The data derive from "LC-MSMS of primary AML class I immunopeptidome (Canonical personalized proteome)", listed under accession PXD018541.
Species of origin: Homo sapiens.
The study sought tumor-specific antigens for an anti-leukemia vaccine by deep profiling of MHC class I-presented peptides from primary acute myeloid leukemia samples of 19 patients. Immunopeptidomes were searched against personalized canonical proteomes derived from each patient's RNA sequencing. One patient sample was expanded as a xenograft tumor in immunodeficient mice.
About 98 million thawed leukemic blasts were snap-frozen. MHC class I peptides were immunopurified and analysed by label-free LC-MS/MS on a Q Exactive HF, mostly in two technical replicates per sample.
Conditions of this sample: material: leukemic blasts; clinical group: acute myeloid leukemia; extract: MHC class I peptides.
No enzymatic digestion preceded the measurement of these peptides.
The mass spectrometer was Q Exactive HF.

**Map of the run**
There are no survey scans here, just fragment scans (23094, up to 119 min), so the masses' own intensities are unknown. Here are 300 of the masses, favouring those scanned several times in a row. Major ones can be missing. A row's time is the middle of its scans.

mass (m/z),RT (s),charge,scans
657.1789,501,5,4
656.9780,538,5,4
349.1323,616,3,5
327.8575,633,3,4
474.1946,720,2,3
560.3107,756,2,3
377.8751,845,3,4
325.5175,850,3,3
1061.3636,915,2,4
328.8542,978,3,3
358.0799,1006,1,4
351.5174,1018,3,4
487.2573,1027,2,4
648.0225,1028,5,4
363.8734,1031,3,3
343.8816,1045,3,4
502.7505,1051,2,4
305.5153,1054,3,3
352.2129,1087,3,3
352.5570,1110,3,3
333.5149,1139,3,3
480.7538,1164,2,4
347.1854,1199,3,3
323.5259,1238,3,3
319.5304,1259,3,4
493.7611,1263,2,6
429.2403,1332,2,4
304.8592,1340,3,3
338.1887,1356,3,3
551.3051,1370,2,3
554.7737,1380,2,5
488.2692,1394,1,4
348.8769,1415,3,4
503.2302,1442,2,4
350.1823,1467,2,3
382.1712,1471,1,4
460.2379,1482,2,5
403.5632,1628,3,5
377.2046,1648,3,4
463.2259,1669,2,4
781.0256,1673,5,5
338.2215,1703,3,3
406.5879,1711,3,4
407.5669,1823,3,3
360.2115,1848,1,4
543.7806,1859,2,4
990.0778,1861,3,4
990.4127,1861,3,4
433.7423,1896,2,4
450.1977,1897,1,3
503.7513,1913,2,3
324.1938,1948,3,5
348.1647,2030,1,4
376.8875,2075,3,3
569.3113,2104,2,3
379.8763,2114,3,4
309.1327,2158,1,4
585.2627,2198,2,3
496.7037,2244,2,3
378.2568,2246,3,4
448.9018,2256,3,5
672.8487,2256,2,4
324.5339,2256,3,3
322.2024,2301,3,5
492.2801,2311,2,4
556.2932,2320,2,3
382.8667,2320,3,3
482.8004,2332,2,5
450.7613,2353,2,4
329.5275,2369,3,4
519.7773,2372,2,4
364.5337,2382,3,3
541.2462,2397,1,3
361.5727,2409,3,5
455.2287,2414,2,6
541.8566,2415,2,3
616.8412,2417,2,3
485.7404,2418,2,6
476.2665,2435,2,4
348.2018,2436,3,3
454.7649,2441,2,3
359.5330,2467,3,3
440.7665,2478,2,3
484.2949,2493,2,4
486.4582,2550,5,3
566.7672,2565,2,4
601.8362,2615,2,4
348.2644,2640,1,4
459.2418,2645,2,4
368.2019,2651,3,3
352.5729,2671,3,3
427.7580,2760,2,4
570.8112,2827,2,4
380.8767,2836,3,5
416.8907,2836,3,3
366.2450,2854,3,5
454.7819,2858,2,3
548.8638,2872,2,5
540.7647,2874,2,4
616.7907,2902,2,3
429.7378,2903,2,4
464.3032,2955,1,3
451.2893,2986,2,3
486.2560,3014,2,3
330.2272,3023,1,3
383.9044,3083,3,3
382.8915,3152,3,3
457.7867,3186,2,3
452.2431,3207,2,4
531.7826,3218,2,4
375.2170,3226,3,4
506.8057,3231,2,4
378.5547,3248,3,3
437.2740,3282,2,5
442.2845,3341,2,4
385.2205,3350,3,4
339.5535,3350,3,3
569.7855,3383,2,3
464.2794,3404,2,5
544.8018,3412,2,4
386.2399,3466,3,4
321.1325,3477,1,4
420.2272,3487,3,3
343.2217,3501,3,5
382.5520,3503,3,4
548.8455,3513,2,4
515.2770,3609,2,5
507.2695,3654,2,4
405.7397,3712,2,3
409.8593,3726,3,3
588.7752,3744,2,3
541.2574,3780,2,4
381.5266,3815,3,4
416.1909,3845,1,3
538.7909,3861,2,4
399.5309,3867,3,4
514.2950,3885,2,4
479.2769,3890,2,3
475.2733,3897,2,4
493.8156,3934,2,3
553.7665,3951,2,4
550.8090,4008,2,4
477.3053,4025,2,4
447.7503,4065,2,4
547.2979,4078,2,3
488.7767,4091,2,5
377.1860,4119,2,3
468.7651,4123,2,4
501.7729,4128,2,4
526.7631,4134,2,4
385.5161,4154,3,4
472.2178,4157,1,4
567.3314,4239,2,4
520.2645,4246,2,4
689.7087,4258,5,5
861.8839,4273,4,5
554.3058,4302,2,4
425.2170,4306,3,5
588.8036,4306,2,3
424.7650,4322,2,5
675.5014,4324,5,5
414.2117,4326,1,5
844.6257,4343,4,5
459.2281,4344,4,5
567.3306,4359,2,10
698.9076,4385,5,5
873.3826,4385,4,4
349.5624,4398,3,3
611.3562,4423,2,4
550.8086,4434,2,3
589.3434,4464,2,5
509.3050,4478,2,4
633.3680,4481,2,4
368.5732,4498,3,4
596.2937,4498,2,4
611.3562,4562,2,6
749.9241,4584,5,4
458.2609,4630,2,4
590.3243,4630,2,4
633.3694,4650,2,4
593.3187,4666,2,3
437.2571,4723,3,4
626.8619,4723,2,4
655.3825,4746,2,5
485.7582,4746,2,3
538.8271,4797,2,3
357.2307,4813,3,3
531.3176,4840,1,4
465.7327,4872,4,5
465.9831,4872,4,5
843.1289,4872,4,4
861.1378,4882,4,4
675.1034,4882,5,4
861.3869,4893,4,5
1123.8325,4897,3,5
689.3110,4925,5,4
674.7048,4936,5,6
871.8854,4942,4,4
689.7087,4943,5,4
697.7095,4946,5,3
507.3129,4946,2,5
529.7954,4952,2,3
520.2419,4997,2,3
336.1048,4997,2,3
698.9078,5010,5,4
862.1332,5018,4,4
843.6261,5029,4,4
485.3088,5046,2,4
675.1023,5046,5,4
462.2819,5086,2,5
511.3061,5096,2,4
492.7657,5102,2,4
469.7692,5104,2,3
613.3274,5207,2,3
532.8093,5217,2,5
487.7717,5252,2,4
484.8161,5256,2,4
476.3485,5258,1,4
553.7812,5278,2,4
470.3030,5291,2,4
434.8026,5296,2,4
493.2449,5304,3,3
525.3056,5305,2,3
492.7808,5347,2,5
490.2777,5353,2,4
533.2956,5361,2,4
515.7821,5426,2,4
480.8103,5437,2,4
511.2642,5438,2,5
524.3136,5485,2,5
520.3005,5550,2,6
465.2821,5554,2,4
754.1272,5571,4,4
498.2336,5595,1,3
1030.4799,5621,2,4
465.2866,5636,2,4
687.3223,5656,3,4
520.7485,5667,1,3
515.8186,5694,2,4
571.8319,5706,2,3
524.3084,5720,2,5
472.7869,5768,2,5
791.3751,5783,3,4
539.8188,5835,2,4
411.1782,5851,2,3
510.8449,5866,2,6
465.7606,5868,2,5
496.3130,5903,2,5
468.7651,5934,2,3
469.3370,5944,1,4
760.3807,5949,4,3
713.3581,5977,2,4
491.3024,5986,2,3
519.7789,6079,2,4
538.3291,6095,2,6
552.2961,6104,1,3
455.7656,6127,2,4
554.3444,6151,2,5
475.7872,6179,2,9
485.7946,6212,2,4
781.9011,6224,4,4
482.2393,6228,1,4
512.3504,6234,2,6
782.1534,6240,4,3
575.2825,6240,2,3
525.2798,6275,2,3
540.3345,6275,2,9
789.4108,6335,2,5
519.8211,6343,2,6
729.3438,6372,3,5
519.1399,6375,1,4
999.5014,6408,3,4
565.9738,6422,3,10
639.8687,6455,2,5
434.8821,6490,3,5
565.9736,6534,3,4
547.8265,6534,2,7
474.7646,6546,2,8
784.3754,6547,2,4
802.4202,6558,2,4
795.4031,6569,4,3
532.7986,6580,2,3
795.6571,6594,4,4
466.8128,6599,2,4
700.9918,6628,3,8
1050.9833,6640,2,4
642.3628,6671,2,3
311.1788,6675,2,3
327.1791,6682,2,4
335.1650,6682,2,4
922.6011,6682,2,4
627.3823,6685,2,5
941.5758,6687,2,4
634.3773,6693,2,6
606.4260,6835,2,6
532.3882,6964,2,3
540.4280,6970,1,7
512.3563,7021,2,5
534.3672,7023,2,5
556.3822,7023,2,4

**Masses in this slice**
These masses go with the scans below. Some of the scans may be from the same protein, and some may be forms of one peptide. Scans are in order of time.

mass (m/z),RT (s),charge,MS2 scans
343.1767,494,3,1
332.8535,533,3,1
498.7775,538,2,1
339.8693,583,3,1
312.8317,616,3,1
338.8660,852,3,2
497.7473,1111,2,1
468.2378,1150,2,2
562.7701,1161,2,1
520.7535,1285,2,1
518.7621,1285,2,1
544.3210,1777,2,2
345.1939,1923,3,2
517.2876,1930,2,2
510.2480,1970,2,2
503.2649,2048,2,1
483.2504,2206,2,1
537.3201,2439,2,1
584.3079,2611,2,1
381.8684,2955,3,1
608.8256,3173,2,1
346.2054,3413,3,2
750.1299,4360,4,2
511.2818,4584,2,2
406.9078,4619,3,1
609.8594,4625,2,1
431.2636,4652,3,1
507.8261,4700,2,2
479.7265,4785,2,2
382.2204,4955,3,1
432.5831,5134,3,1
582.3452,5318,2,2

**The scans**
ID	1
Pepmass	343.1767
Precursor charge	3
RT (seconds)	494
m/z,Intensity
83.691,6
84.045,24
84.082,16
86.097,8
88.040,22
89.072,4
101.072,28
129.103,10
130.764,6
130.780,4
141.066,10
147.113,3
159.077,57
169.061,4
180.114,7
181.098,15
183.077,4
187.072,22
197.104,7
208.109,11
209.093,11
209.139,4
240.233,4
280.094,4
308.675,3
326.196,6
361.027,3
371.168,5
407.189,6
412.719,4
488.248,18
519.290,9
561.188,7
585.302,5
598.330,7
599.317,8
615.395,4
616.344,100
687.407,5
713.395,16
Peptide candidates: {"DAQPPSREK": 0.99}
Fragment assignments: y(1)+ (147.11); y(4)+ (519.29); y(5)+ (616.34); y(5)++ (308.68); y(6)+ (713.40); b(2)+ (187.07); y(1)-H2O+ (129.10); y(5)-H2O+ (598.33); y(5)-NH3+ (599.32); y(7)-NH3++ (412.72); b(2)-H2O+ (169.06); a(1)+ (88.04); a(2)+ (159.08); imm(E-H2O) (84.05); imm(K-NH3) (84.08); imm(Q) (101.07)

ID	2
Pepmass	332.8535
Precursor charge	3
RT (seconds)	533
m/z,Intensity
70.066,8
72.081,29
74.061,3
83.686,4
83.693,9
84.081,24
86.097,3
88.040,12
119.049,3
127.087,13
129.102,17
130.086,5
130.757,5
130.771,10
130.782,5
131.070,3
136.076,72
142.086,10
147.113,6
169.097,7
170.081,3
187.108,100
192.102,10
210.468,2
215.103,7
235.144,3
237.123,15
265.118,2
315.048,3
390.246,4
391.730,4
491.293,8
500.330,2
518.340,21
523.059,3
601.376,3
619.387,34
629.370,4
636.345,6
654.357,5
Peptide candidates: {"DVYTSRKK": 0.98}
Fragment assignments: y(1)+ (147.11); y(1)++ (74.06); y(4)+ (518.34); y(5)+ (619.39); y(6)++ (391.73); b(2)+ (215.10); y(1)-H2O+ (129.10); y(1)-NH3+ (130.09); y(4)-H2O+ (500.33); y(5)-H2O+ (601.38); a(1)+ (88.04); a(2)+ (187.11); internal YT-CO (237.12); internal YT (265.12); imm(V) (72.08); imm(K-NH3) (84.08); imm(Y) (136.08)

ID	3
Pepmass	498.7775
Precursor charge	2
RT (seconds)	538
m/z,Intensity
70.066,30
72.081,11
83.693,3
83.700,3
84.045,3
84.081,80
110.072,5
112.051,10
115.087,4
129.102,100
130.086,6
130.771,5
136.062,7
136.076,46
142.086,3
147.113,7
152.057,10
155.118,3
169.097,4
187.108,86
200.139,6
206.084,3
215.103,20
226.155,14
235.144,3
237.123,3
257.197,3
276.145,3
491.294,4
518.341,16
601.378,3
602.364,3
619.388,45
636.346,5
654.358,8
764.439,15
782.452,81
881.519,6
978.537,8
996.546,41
Same neutral mass as scan 2, at another charge and at about the same time. Recurring here: that scan's b(2)+, y(1)+, y(4)+ and y(5)+.
Peptide candidates: {"DVYTSRKK": 0.99}
Fragment assignments: y(1)+ (147.11); y(4)+ (518.34); y(5)+ (619.39); y(6)+ (782.45); y(7)+ (881.52); b(2)+ (215.10); y(1)-H2O+ (129.10); y(1)-NH3+ (130.09); y(2)-H2O+ (257.20); y(5)-H2O+ (601.38); y(5)-NH3+ (602.36); y(6)-H2O+ (764.44); a(2)+ (187.11); prec+ (996.55); imm(V) (72.08); imm(K-NH3) (84.08); imm(Y) (136.08)

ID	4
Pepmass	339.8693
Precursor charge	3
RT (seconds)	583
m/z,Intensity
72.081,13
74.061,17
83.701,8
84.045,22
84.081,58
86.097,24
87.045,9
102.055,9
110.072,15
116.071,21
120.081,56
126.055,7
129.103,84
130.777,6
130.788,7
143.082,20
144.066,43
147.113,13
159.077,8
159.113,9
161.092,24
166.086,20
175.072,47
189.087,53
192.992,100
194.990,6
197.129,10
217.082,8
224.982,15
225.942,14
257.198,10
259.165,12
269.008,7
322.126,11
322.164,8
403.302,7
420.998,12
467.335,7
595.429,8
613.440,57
Peptide candidates: {"DTSTPLKKK": 0.95}
Fragment assignments: y(1)+ (147.11); y(1)++ (74.06); y(3)+ (403.30); y(5)+ (613.44); b(2)+ (217.08); y(1)-H2O+ (129.10); y(2)-H2O+ (257.20); a(2)+ (189.09); internal PLKK (467.34); imm(K-NH3) (84.08); imm(L/I) (86.10)

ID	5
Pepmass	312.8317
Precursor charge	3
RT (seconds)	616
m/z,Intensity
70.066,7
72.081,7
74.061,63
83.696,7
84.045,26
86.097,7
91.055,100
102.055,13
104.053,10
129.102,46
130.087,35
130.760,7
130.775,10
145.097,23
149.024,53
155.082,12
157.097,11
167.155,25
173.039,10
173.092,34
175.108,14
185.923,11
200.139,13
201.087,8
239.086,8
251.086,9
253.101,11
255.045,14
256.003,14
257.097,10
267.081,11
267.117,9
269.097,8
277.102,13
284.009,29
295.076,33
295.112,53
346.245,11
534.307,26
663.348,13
Peptide candidates: {"TTAEGMAKK": 0.98}
Fragment assignments: y(1)++ (74.06); y(3)+ (346.25); y(5)+ (534.31); y(6)+ (663.35); y(1)-H2O+ (129.10); y(1)-NH3+ (130.09); a(2)+ (175.11); imm(E-H2O) (84.05); imm(E) (102.06); imm(M) (104.05)

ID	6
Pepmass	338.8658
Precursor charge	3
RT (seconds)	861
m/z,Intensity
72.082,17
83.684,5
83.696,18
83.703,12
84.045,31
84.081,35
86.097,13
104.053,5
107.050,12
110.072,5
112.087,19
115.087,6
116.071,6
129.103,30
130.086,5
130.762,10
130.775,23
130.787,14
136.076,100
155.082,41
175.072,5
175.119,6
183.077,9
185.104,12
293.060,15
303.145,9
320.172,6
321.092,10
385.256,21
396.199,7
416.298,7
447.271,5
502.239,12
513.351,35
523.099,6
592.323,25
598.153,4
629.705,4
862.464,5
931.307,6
Peptide candidates: unidentified

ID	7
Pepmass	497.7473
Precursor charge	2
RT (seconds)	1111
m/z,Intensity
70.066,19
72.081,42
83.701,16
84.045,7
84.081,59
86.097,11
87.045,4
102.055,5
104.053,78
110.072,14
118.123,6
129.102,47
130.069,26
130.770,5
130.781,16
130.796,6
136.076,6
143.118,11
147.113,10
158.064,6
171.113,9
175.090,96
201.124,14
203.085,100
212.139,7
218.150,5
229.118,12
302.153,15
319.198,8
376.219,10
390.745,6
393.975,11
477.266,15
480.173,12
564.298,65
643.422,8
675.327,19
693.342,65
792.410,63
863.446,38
Peptide candidates: {"MAVESTGTAK": 0.99}
Fragment assignments: y(1)+ (147.11); y(2)+ (218.15); y(3)+ (319.20); y(4)+ (376.22); y(5)+ (477.27); y(6)+ (564.30); y(7)+ (693.34); y(8)+ (792.41); y(9)+ (863.45); b(2)+ (203.09); b(3)+ (302.15); y(1)-H2O+ (129.10); y(2)-NH3+ (201.12); y(7)-H2O+ (675.33); a(2)+ (175.09); internal AV-CO (143.12); internal AV (171.11); internal VE (229.12); imm(V) (72.08); imm(E-H2O) (84.05); imm(K-NH3) (84.08); imm(E) (102.06); imm(M) (104.05)

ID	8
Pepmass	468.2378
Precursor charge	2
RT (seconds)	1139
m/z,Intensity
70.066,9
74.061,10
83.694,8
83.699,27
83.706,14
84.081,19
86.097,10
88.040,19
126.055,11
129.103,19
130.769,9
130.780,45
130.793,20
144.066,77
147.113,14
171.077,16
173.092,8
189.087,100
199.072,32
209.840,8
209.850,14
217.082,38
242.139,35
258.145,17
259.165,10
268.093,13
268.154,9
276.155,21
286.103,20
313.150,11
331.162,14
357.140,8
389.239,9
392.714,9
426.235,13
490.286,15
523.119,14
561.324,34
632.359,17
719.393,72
Peptide candidates: {"DTSAATIEK": 0.99}
Fragment assignments: y(1)+ (147.11); y(2)+ (276.16); y(3)+ (389.24); y(4)+ (490.29); y(5)+ (561.32); y(6)+ (632.36); y(7)+ (719.39); b(2)+ (217.08); y(1)-H2O+ (129.10); y(2)-H2O+ (258.15); b(2)-H2O+ (199.07); b(3)-H2O+ (286.10); b(4)-H2O+ (357.14); a(1)+ (88.04); a(2)+ (189.09); internal AT (173.09); internal TSAA (331.16); imm(T) (74.06); imm(K-NH3) (84.08); imm(L/I) (86.10)

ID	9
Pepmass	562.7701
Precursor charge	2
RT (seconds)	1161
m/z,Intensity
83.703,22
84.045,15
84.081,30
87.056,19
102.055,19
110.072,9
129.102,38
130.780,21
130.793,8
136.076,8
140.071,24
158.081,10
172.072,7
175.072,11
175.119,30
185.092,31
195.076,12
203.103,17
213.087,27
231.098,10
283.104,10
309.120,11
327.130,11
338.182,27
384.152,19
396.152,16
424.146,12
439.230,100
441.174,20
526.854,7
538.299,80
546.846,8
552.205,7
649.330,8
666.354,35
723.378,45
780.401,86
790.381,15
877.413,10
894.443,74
Peptide candidates: {"ETNGGQVTYR": 0.99}
Fragment assignments: y(1)+ (175.12); y(2)+ (338.18); y(3)+ (439.23); y(4)+ (538.30); y(5)+ (666.35); y(6)+ (723.38); y(7)+ (780.40); y(8)+ (894.44); b(2)+ (231.10); y(5)-NH3+ (649.33); y(8)-NH3+ (877.41); b(2)-H2O+ (213.09); b(3)-H2O+ (327.13); b(4)-H2O+ (384.15); b(5)-H2O+ (441.17); a(1)+ (102.06); a(2)+ (203.10); internal NG (172.07); imm(E-H2O) (84.05); imm(N) (87.06); imm(Y) (136.08)

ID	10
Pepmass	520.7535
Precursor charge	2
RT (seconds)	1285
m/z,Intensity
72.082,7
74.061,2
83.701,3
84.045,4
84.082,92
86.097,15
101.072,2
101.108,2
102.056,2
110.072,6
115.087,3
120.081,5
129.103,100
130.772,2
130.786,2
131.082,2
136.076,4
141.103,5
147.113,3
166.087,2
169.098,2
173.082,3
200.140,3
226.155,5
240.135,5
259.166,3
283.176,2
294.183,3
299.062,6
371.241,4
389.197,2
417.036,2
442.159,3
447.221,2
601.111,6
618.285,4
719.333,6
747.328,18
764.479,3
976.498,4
Peptide candidates: {"GSRETSEKF": 0.90}
Fragment assignments: y(1)+ (166.09); y(2)+ (294.18); b(6)+ (618.29); b(7)+ (747.33); a(7)+ (719.33); imm(T) (74.06); imm(E-H2O) (84.05); imm(K-NH3) (84.08); imm(K) (101.11); imm(E) (102.06); imm(F) (120.08)

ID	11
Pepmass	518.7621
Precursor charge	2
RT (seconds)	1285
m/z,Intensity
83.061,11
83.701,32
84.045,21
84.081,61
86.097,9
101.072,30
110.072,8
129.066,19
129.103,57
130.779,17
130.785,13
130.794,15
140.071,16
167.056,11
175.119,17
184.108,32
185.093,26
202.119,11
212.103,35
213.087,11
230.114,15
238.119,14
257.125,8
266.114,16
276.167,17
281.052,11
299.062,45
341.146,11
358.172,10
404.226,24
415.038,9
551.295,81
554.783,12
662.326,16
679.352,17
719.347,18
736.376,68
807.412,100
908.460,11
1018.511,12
Peptide candidates: {"QTAGQFQTR": 0.99}
Fragment assignments: y(1)+ (175.12); y(2)+ (276.17); y(3)+ (404.23); y(4)+ (551.30); y(5)+ (679.35); y(6)+ (736.38); y(7)+ (807.41); y(8)+ (908.46); b(2)+ (230.11); b(4)+ (358.17); y(5)-NH3+ (662.33); y(6)-NH3+ (719.35); b(2)-H2O+ (212.10); b(2)-NH3+ (213.09); b(4)-NH3+ (341.15); a(1)+ (101.07); a(2)+ (202.12); internal AG (129.07); internal AGQ (257.13); imm(Q-NH3) (84.05)

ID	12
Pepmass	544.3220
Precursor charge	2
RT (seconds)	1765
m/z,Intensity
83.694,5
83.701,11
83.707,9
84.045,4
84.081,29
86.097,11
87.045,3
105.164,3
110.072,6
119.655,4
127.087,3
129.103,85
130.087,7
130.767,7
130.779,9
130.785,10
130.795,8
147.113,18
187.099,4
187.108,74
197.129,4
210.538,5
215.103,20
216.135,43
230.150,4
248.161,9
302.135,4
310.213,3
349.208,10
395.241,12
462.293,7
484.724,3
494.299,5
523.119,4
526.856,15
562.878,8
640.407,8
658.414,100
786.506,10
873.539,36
Peptide candidates: {"DVSKPVLTTK": 0.99}
Fragment assignments: y(1)+ (147.11); y(2)+ (248.16); y(3)+ (349.21); y(4)+ (462.29); y(6)+ (658.41); y(7)+ (786.51); y(8)+ (873.54); b(2)+ (215.10); b(3)+ (302.14); y(1)-H2O+ (129.10); y(1)-NH3+ (130.09); y(2)-H2O+ (230.15); y(6)-H2O+ (640.41); a(2)+ (187.11); internal PV (197.13); internal SK (216.14); internal PVL (310.21); imm(K-NH3) (84.08); imm(L/I) (86.10)

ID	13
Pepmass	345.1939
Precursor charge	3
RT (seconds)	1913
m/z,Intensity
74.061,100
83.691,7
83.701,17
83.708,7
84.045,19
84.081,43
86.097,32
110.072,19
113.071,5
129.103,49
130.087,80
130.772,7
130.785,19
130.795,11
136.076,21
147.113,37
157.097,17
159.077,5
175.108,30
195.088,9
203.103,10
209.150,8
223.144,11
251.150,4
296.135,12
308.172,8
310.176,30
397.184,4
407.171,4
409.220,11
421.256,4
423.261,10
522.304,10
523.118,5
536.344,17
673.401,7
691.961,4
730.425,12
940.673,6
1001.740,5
Peptide candidates: {"TTTGHLIYK": 0.99}
Fragment assignments: y(1)+ (147.11); y(1)++ (74.06); y(2)+ (310.18); y(3)+ (423.26); y(4)+ (536.34); y(5)+ (673.40); y(6)+ (730.43); b(2)+ (203.10); y(1)-H2O+ (129.10); y(1)-NH3+ (130.09); a(2)+ (175.11); internal TG (159.08); internal GH (195.09); internal HL (251.15); internal TGH (296.14); internal GHL (308.17); internal TTGH (397.18); internal TGHL (409.22); internal GHLI (421.26); imm(K-NH3) (84.08); imm(L/I) (86.10); imm(H) (110.07); imm(Y) (136.08)

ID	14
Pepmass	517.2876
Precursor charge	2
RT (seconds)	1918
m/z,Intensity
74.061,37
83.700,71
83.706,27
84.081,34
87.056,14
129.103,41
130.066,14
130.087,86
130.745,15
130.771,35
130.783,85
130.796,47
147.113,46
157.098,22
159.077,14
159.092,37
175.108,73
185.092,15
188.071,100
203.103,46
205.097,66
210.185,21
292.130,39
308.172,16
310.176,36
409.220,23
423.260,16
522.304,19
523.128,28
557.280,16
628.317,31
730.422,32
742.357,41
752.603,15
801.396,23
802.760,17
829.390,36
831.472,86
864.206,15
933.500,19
Same neutral mass as scan 13, in a different charge state and at about the same time. The peaks in common include scan 13's b(2)+, y(1)+, y(2)+, y(3)+ and y(6)+.
Peptide candidates: {"TTTGHLIYK": 0.99}
Fragment assignments: y(1)+ (147.11); y(2)+ (310.18); y(3)+ (423.26); y(6)+ (730.42); y(7)+ (831.47); b(2)+ (203.10); y(1)-H2O+ (129.10); y(1)-NH3+ (130.09); b(2)-H2O+ (185.09); a(1)+ (74.06); a(2)+ (175.11); internal GHL (308.17); internal TGHL (409.22); imm(K-NH3) (84.08)

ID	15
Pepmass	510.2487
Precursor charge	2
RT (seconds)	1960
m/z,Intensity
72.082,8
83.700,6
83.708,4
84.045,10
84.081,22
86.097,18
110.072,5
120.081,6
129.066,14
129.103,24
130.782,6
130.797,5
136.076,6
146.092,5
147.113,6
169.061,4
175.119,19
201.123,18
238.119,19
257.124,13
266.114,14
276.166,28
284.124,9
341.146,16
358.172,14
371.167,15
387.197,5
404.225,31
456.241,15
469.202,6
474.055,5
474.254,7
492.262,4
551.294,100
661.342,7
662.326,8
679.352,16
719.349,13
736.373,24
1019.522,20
Against scan 11, the neutral mass is about 17.03 Da lighter. The peaks in common include that scan's y(1)+, y(2)+, y(3)+, y(4)+, y(5)+ and y(6)+. Shifted by that mass: scan 11's b(4)+ to 341.15.
Peptide candidates: {"[Gln->pyro-Glu]-QTAGQFQTR": 0.99}
Fragment assignments: y(1)+ (175.12); y(2)+ (276.17); y(3)+ (404.23); y(4)+ (551.29); y(5)+ (679.35); y(6)+ (736.37); b(3)+ (284.12); b(4)+ (341.15); b(5)+ (469.20); y(3)-NH3+ (387.20); y(5)-H2O+ (661.34); y(5)-NH3+ (662.33); y(6)-NH3+ (719.35); b(3)-H2O+ (266.11); a(1)+ (84.05); internal AG (129.07); internal AGQ (257.12); internal TAGQ (358.17); imm(F) (120.08)

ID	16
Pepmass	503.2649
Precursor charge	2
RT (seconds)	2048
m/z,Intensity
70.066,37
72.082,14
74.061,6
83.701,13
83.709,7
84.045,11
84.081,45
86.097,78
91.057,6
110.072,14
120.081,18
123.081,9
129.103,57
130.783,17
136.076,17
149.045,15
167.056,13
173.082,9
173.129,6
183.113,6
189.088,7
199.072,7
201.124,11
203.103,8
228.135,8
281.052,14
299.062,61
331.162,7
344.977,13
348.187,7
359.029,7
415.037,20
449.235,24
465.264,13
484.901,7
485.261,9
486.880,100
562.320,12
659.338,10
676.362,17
Peptide candidates: {"ESINITNSK": 0.99}
Fragment assignments: y(3)+ (348.19); y(4)+ (449.24); y(5)+ (562.32); y(6)+ (676.36); y(1)-H2O+ (129.10); y(3)-NH3+ (331.16); y(6)-NH3+ (659.34); b(2)-H2O+ (199.07); a(2)+ (189.09); imm(T) (74.06); imm(E-H2O) (84.05); imm(K-NH3) (84.08); imm(L/I) (86.10)

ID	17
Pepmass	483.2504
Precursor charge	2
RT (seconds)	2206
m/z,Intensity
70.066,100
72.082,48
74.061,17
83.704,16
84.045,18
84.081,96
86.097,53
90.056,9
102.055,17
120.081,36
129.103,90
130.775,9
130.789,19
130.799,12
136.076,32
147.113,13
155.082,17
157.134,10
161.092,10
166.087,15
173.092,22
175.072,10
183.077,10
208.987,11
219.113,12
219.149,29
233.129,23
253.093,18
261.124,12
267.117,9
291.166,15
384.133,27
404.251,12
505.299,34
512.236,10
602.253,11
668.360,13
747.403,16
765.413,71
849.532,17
Peptide candidates: {"EAPYTLSGK": 0.99}
Fragment assignments: y(1)+ (147.11); y(3)+ (291.17); y(4)+ (404.25); y(5)+ (505.30); y(6)+ (668.36); y(7)+ (765.41); y(1)-H2O+ (129.10); y(7)-H2O+ (747.40); b(2)-H2O+ (183.08); a(1)+ (102.06); a(2)+ (173.09); internal PY-CO (233.13); internal PY (261.12); imm(P) (70.07); imm(T) (74.06); imm(E-H2O) (84.05); imm(K-NH3) (84.08); imm(L/I) (86.10); imm(Y) (136.08)

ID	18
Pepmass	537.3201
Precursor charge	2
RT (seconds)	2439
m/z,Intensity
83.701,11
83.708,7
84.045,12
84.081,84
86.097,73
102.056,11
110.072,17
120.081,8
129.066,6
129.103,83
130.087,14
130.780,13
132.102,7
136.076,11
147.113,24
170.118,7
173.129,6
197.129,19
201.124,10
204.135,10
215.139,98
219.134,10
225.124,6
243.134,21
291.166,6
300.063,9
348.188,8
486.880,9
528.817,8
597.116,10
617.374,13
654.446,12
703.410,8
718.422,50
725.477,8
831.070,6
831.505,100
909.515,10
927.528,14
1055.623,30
Peptide candidates: {"EILTRIGSGK": 0.99}
Fragment assignments: y(1)+ (147.11); y(2)+ (204.14); y(3)+ (291.17); y(4)+ (348.19); y(6)+ (617.37); y(7)+ (718.42); y(8)+ (831.51); b(2)+ (243.13); b(9)+ (927.53); y(1)-H2O+ (129.10); y(1)-NH3+ (130.09); b(2)-H2O+ (225.12); b(9)-H2O+ (909.52); a(1)+ (102.06); a(2)+ (215.14); imm(E-H2O) (84.05); imm(K-NH3) (84.08); imm(L/I) (86.10)

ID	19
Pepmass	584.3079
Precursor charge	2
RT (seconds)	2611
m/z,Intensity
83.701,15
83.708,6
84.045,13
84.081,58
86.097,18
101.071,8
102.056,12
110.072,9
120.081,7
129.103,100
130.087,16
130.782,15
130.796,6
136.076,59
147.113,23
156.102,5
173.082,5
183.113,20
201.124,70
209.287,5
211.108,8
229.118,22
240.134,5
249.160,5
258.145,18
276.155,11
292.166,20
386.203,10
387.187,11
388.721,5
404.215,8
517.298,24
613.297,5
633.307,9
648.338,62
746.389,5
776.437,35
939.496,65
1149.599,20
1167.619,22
Peptide candidates: {"EVYKMLQEK": 0.99}
Fragment assignments: y(1)+ (147.11); y(2)+ (276.16); y(3)+ (404.22); y(4)+ (517.30); y(5)+ (648.34); y(6)+ (776.44); y(6)++ (388.72); y(7)+ (939.50); b(2)+ (229.12); y(1)-H2O+ (129.10); y(1)-NH3+ (130.09); y(2)-H2O+ (258.15); y(3)-H2O+ (386.20); y(3)-NH3+ (387.19); b(2)-H2O+ (211.11); b(5)-H2O+ (633.31); b(6)-H2O+ (746.39); a(1)+ (102.06); a(2)+ (201.12); internal YK (292.17); imm(E-H2O) (84.05); imm(K-NH3) (84.08); imm(L/I) (86.10); imm(Q) (101.07); imm(Y) (136.08)

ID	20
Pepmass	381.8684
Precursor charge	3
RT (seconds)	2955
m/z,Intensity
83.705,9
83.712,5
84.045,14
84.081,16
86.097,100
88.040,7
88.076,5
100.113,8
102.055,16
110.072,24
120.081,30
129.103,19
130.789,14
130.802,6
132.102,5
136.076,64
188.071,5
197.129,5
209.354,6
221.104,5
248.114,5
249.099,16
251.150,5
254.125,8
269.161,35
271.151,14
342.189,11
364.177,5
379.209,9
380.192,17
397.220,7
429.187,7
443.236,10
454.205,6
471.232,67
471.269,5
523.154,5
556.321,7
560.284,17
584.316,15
Peptide candidates: {"NRAELYQHL": 0.99}
Fragment assignments: y(1)+ (132.10); y(2)+ (269.16); y(3)+ (397.22); y(4)+ (560.28); b(2)+ (271.15); b(3)+ (342.19); b(4)+ (471.23); b(5)+ (584.32); y(2)-H2O+ (251.15); y(3)-H2O+ (379.21); y(3)-NH3+ (380.19); b(2)-NH3+ (254.13); b(4)-NH3+ (454.21); a(4)+ (443.24); a(5)+ (556.32); internal YQH (429.19); imm(E-H2O) (84.05); imm(L/I) (86.10); imm(E) (102.06); imm(H) (110.07); imm(Y) (136.08)

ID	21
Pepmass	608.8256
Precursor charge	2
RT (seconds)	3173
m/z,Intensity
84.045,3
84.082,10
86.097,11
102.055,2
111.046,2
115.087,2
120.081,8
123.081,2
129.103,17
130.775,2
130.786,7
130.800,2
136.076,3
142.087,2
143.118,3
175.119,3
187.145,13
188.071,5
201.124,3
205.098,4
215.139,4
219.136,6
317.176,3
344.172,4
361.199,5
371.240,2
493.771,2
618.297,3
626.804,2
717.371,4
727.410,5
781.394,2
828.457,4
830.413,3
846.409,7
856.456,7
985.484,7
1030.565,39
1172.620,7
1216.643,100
Peptide candidates: {"TLREVQERW": 0.99}
Fragment assignments: y(1)+ (205.10); y(2)+ (361.20); y(4)+ (618.30); y(5)+ (717.37); y(6)+ (846.41); b(2)+ (215.14); b(3)+ (371.24); b(6)+ (727.41); b(7)+ (856.46); y(2)-NH3+ (344.17); y(7)-NH3+ (985.48); a(2)+ (187.15); a(7)+ (828.46); prec+ (1216.64); imm(E-H2O) (84.05); imm(L/I) (86.10); imm(E) (102.06)

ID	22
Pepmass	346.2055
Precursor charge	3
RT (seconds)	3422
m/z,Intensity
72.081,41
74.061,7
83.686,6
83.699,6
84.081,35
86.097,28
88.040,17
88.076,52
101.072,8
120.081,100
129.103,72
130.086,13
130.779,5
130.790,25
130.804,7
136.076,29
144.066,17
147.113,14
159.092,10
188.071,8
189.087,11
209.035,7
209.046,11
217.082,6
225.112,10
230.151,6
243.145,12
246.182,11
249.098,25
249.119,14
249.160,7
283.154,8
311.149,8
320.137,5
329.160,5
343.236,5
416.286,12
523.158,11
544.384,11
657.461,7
Peptide candidates: {"DTYLKGLVK": 0.99}
Fragment assignments: y(1)+ (147.11); y(1)++ (74.06); y(2)+ (246.18); y(4)+ (416.29); y(5)+ (544.38); y(6)+ (657.46); b(2)+ (217.08); y(1)-H2O+ (129.10); y(1)-NH3+ (130.09); a(1)+ (88.04); a(2)+ (189.09); imm(V) (72.08); imm(K-NH3) (84.08); imm(L/I) (86.10); imm(Y) (136.08)

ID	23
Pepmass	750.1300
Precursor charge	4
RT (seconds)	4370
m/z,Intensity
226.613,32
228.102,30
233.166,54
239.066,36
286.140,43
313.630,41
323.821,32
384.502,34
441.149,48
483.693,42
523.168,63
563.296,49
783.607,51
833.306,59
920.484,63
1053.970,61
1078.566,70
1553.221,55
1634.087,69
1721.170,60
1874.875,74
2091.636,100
Peptide candidates: not identified

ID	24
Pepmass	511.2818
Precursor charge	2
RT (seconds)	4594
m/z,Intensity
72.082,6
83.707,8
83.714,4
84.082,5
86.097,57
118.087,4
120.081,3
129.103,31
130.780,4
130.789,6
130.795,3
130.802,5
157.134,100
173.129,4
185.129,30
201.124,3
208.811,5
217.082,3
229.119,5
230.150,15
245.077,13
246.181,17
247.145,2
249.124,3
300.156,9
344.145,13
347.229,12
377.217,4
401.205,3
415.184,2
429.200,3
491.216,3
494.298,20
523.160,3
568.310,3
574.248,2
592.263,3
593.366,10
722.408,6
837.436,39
Peptide candidates: {"ALDEVFTKV": 0.99}
Fragment assignments: y(1)+ (118.09); y(2)+ (246.18); y(3)+ (347.23); y(4)+ (494.30); y(5)+ (593.37); y(6)+ (722.41); y(7)+ (837.44); b(2)+ (185.13); b(3)+ (300.16); b(4)+ (429.20); a(2)+ (157.13); a(4)+ (401.21); internal LD-CO (201.12); internal DE-CO (217.08); internal LD (229.12); internal TK (230.15); internal DE (245.08); internal VF (247.15); internal FT (249.12); internal DEV (344.15); internal FTK (377.22); internal DEVF (491.22); imm(V) (72.08); imm(K-NH3) (84.08); imm(L/I) (86.10); imm(F) (120.08)

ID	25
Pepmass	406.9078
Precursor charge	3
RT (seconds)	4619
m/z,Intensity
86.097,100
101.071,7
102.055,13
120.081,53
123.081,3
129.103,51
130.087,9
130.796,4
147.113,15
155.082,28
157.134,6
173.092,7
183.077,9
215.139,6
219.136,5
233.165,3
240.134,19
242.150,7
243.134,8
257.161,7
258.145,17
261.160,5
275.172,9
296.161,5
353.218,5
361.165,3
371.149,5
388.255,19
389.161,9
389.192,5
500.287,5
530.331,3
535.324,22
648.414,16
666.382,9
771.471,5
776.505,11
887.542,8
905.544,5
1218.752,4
Peptide candidates: {"EALEKLFLQK": 0.99}
Fragment assignments: y(1)+ (147.11); y(2)+ (275.17); y(3)+ (388.26); y(4)+ (535.32); y(5)+ (648.41); y(6)+ (776.51); y(7)+ (905.54); y(1)-H2O+ (129.10); y(1)-NH3+ (130.09); y(2)-H2O+ (257.16); y(2)-NH3+ (258.15); y(7)-H2O+ (887.54); b(2)-H2O+ (183.08); b(3)-H2O+ (296.16); b(6)-H2O+ (666.38); a(1)+ (102.06); a(2)+ (173.09); internal LE-CO (215.14); internal LF-CO (233.17); internal LQ (242.15); internal LE (243.13); internal LF (261.16); imm(L/I) (86.10); imm(Q) (101.07); imm(F) (120.08)

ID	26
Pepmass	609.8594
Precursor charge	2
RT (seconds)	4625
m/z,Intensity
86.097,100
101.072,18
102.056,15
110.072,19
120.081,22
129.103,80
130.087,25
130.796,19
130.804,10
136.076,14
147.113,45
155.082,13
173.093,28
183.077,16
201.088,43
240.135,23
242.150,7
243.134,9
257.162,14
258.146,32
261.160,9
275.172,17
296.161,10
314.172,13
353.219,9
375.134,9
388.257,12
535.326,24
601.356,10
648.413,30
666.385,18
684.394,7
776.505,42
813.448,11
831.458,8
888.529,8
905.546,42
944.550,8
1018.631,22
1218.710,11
Same neutral mass as scan 25, in a different charge state and at about the same time. Recurring here: that scan's y(1)+, y(2)+, y(3)+, y(4)+, y(5)+, y(6)+ and y(7)+.
Peptide candidates: {"EALEKLFLQK": 0.99}
Fragment assignments: y(1)+ (147.11); y(2)+ (275.17); y(3)+ (388.26); y(4)+ (535.33); y(5)+ (648.41); y(6)+ (776.51); y(7)+ (905.55); y(8)+ (1018.63); b(2)+ (201.09); b(3)+ (314.17); b(6)+ (684.39); b(7)+ (831.46); b(8)+ (944.55); y(1)-H2O+ (129.10); y(1)-NH3+ (130.09); y(2)-H2O+ (257.16); y(2)-NH3+ (258.15); y(7)-NH3+ (888.53); b(2)-H2O+ (183.08); b(3)-H2O+ (296.16); b(6)-H2O+ (666.39); b(7)-H2O+ (813.45); a(1)+ (102.06); a(2)+ (173.09); prec+ (1218.71); internal LQ (242.15); internal LE (243.13); internal LF (261.16); imm(L/I) (86.10); imm(Q) (101.07); imm(F) (120.08)

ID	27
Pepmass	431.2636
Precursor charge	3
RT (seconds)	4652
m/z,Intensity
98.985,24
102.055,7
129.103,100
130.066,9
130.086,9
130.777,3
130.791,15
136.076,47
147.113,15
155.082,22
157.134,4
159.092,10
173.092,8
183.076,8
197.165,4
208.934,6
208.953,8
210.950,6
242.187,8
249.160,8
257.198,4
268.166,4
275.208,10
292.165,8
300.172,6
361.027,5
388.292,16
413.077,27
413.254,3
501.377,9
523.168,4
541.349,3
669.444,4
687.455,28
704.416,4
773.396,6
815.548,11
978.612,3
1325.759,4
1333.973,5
Peptide candidates: {"EALYKWLLKK": 0.99}
Fragment assignments: y(1)+ (147.11); y(2)+ (275.21); y(3)+ (388.29); y(4)+ (501.38); y(5)+ (687.46); y(6)+ (815.55); y(7)+ (978.61); y(1)-H2O+ (129.10); y(1)-NH3+ (130.09); y(2)-H2O+ (257.20); b(2)-H2O+ (183.08); b(6)-H2O+ (773.40); a(1)+ (102.06); a(2)+ (173.09); internal WLL (413.25); internal KWLL (541.35); imm(Y) (136.08); imm(W) (159.09)

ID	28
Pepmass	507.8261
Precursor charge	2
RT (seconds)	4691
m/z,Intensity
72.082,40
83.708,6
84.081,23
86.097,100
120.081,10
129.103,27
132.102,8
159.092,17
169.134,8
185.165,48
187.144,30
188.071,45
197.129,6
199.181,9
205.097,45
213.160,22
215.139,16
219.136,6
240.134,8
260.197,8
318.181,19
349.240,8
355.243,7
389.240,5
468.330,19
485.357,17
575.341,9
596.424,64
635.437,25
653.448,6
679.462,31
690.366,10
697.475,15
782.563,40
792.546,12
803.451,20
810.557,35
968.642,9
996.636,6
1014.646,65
Peptide candidates: {"RVVLKTLW": 0.99}
Fragment assignments: y(1)+ (205.10); y(2)+ (318.18); b(3)+ (355.24); b(4)+ (468.33); b(5)+ (596.42); b(6)+ (697.48); b(6)++ (349.24); b(7)+ (810.56); b(6)-H2O+ (679.46); b(7)-H2O+ (792.55); a(7)+ (782.56); prec+ (1014.65); internal TL-CO (187.14); internal TL-H2O (197.13); internal TL (215.14); imm(V) (72.08); imm(K-NH3) (84.08); imm(L/I) (86.10); imm(W) (159.09)
Likely co-fragmented peptide: VLLDSVEKL (2+), giving y(1)+ (132.10); b(2)+ (213.16); y(2)+ (260.20); y(3)+ (389.24); y(5)+ (575.34); y(6)+ (690.37); y(7)+ (803.45)

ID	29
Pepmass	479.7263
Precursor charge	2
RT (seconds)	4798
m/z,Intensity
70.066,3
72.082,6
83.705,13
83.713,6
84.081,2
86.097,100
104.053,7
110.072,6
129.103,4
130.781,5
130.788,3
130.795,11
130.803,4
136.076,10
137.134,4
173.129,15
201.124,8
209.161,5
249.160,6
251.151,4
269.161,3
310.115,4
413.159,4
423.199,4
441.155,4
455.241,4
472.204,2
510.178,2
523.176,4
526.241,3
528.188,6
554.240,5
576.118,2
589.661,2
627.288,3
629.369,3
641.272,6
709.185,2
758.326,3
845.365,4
Peptide candidates: {"ISMGDHLW": 0.98}
Fragment assignments: y(3)+ (455.24); y(5)+ (627.29); y(6)+ (758.33); y(7)+ (845.37); b(2)+ (201.12); b(6)+ (641.27); a(2)+ (173.13); internal HL (251.15); internal GDH (310.12); internal GDHL (423.20); internal MGDH (441.16); imm(L/I) (86.10); imm(M) (104.05); imm(H) (110.07)

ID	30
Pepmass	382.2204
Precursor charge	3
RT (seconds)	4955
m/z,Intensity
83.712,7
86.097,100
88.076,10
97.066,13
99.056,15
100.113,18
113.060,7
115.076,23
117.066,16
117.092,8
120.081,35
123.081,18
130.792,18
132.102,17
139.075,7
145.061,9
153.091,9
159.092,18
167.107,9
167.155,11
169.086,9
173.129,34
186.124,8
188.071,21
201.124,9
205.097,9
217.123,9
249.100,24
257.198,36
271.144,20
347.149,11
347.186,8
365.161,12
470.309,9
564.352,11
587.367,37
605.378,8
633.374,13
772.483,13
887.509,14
Peptide candidates: {"GSLDGKLRLW": 0.99}
Fragment assignments: y(1)+ (205.10); y(4)+ (587.37); y(6)+ (772.48); y(7)+ (887.51); b(2)+ (145.06); a(2)+ (117.07); imm(L/I) (86.10); imm(W) (159.09)

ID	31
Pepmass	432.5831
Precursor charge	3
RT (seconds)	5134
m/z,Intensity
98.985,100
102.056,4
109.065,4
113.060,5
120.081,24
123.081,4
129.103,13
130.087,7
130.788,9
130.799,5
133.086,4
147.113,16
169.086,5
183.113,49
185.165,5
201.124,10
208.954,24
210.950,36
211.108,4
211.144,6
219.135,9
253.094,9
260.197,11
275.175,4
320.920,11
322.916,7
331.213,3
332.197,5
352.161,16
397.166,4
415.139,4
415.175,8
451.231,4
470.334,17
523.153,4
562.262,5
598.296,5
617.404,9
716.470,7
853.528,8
Peptide candidates: {"EVVDHVFPLLK": 0.99}
Fragment assignments: y(1)+ (147.11); y(2)+ (260.20); y(4)+ (470.33); y(5)+ (617.40); y(6)+ (716.47); y(7)+ (853.53); y(1)-H2O+ (129.10); y(1)-NH3+ (130.09); b(2)-H2O+ (211.11); b(5)-H2O+ (562.26); a(1)+ (102.06); a(2)+ (201.12); internal VDH (352.16); internal VVDH (451.23); imm(F) (120.08)

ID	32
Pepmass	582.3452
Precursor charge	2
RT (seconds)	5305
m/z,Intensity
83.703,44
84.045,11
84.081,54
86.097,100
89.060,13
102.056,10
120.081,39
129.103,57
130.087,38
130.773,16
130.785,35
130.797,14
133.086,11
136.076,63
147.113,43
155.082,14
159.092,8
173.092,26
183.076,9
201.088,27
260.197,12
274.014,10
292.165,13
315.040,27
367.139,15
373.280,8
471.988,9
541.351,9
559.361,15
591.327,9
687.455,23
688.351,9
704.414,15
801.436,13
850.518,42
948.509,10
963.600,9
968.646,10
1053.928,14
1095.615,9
Against scan 27, this peptide measures about 128.09 Da lighter. Recurring here: that scan's y(1)+. Shifted by that mass: scan 27's y(3)+ to 260.20 (y(2)+ here), y(4)+ to 373.28 (y(3)+ here), y(5)+ to 559.36 (y(4)+ here), y(6)+ to 687.46 (y(5)+ here), y(7)+ to 850.52 (y(6)+ here).
Peptide candidates: {"EALYKWLLK": 0.99}
Fragment assignments: y(1)+ (147.11); y(2)+ (260.20); y(3)+ (373.28); y(4)+ (559.36); y(5)+ (687.46); y(6)+ (850.52); y(7)+ (963.60); b(2)+ (201.09); y(1)-H2O+ (129.10); y(1)-NH3+ (130.09); y(4)-H2O+ (541.35); b(2)-H2O+ (183.08); a(1)+ (102.06); a(2)+ (173.09); internal YK (292.17); internal LYKW (591.33); imm(E-H2O) (84.05); imm(K-NH3) (84.08); imm(L/I) (86.10); imm(Y) (136.08); imm(W) (159.09)

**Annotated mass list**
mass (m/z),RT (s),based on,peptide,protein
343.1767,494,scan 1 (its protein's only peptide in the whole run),DAQPPSREK,UBN2 (rests on one peptide)
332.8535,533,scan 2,DVYTSRKK,APPL1
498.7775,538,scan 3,DVYTSRKK,APPL1
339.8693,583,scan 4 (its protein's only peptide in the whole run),DTSTPLKKK,KAT6A (rests on one peptide)
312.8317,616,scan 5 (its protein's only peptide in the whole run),TTAEGMAKK,H1-10 (rests on one peptide)
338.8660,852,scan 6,unknown,-
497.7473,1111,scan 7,MAVESTGTAK,MVP
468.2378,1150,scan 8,DTSAATIEK,WBP11
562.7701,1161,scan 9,ETNGGQVTYR,USF2
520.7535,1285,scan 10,GSRETSEKF,NCOA4
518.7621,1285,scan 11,QTAGQFQTR,ARNT
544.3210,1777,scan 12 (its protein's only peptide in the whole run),DVSKPVLTTK,PSMG3 (rests on one peptide)
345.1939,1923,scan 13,TTTGHLIYK,EEF1A1 (or a close relative)
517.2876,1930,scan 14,TTTGHLIYK,EEF1A1 (or a close relative)
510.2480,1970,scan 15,[Gln->pyro-Glu]-QTAGQFQTR,ARNT
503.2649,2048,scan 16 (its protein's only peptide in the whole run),ESINITNSK,ANKRD12 (rests on one peptide)
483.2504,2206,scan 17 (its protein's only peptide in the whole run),EAPYTLSGK,DOCK11 (rests on one peptide)
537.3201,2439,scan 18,EILTRIGSGK,RPS6KA1
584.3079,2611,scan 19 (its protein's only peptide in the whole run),EVYKMLQEK,PDLIM1 (rests on one peptide)
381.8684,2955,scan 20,NRAELYQHL,INTS13
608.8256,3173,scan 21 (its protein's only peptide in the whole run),TLREVQERW,MCRS1 (rests on one peptide)
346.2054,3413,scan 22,DTYLKGLVK,ESYT2
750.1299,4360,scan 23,unknown,-
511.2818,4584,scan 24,ALDEVFTKV,NENF
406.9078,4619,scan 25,EALEKLFLQK,BRD4
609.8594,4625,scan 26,EALEKLFLQK,BRD4
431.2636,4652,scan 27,EALYKWLLKK,NCOA4
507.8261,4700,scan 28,RVVLKTLW,BRD4
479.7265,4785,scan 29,ISMGDHLW,GLUL
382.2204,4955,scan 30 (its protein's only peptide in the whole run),GSLDGKLRLW,WDR44 (rests on one peptide)
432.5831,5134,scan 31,EVVDHVFPLLK,LPIN1
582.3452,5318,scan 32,EALYKWLLK,NCOA4

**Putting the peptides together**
- Scans 10, 27 and 32: 3 peptides of Nuclear receptor coactivator 4 (NCOA4, Q13772). These scans cover residues 320-328 and 425-434 of its 614 residues.
- Scans 25, 26 and 28: 2 peptides of Bromodomain-containing protein 4 (BRD4, O60885). These scans cover residues 68-75 and 151-160 of its 1362 residues.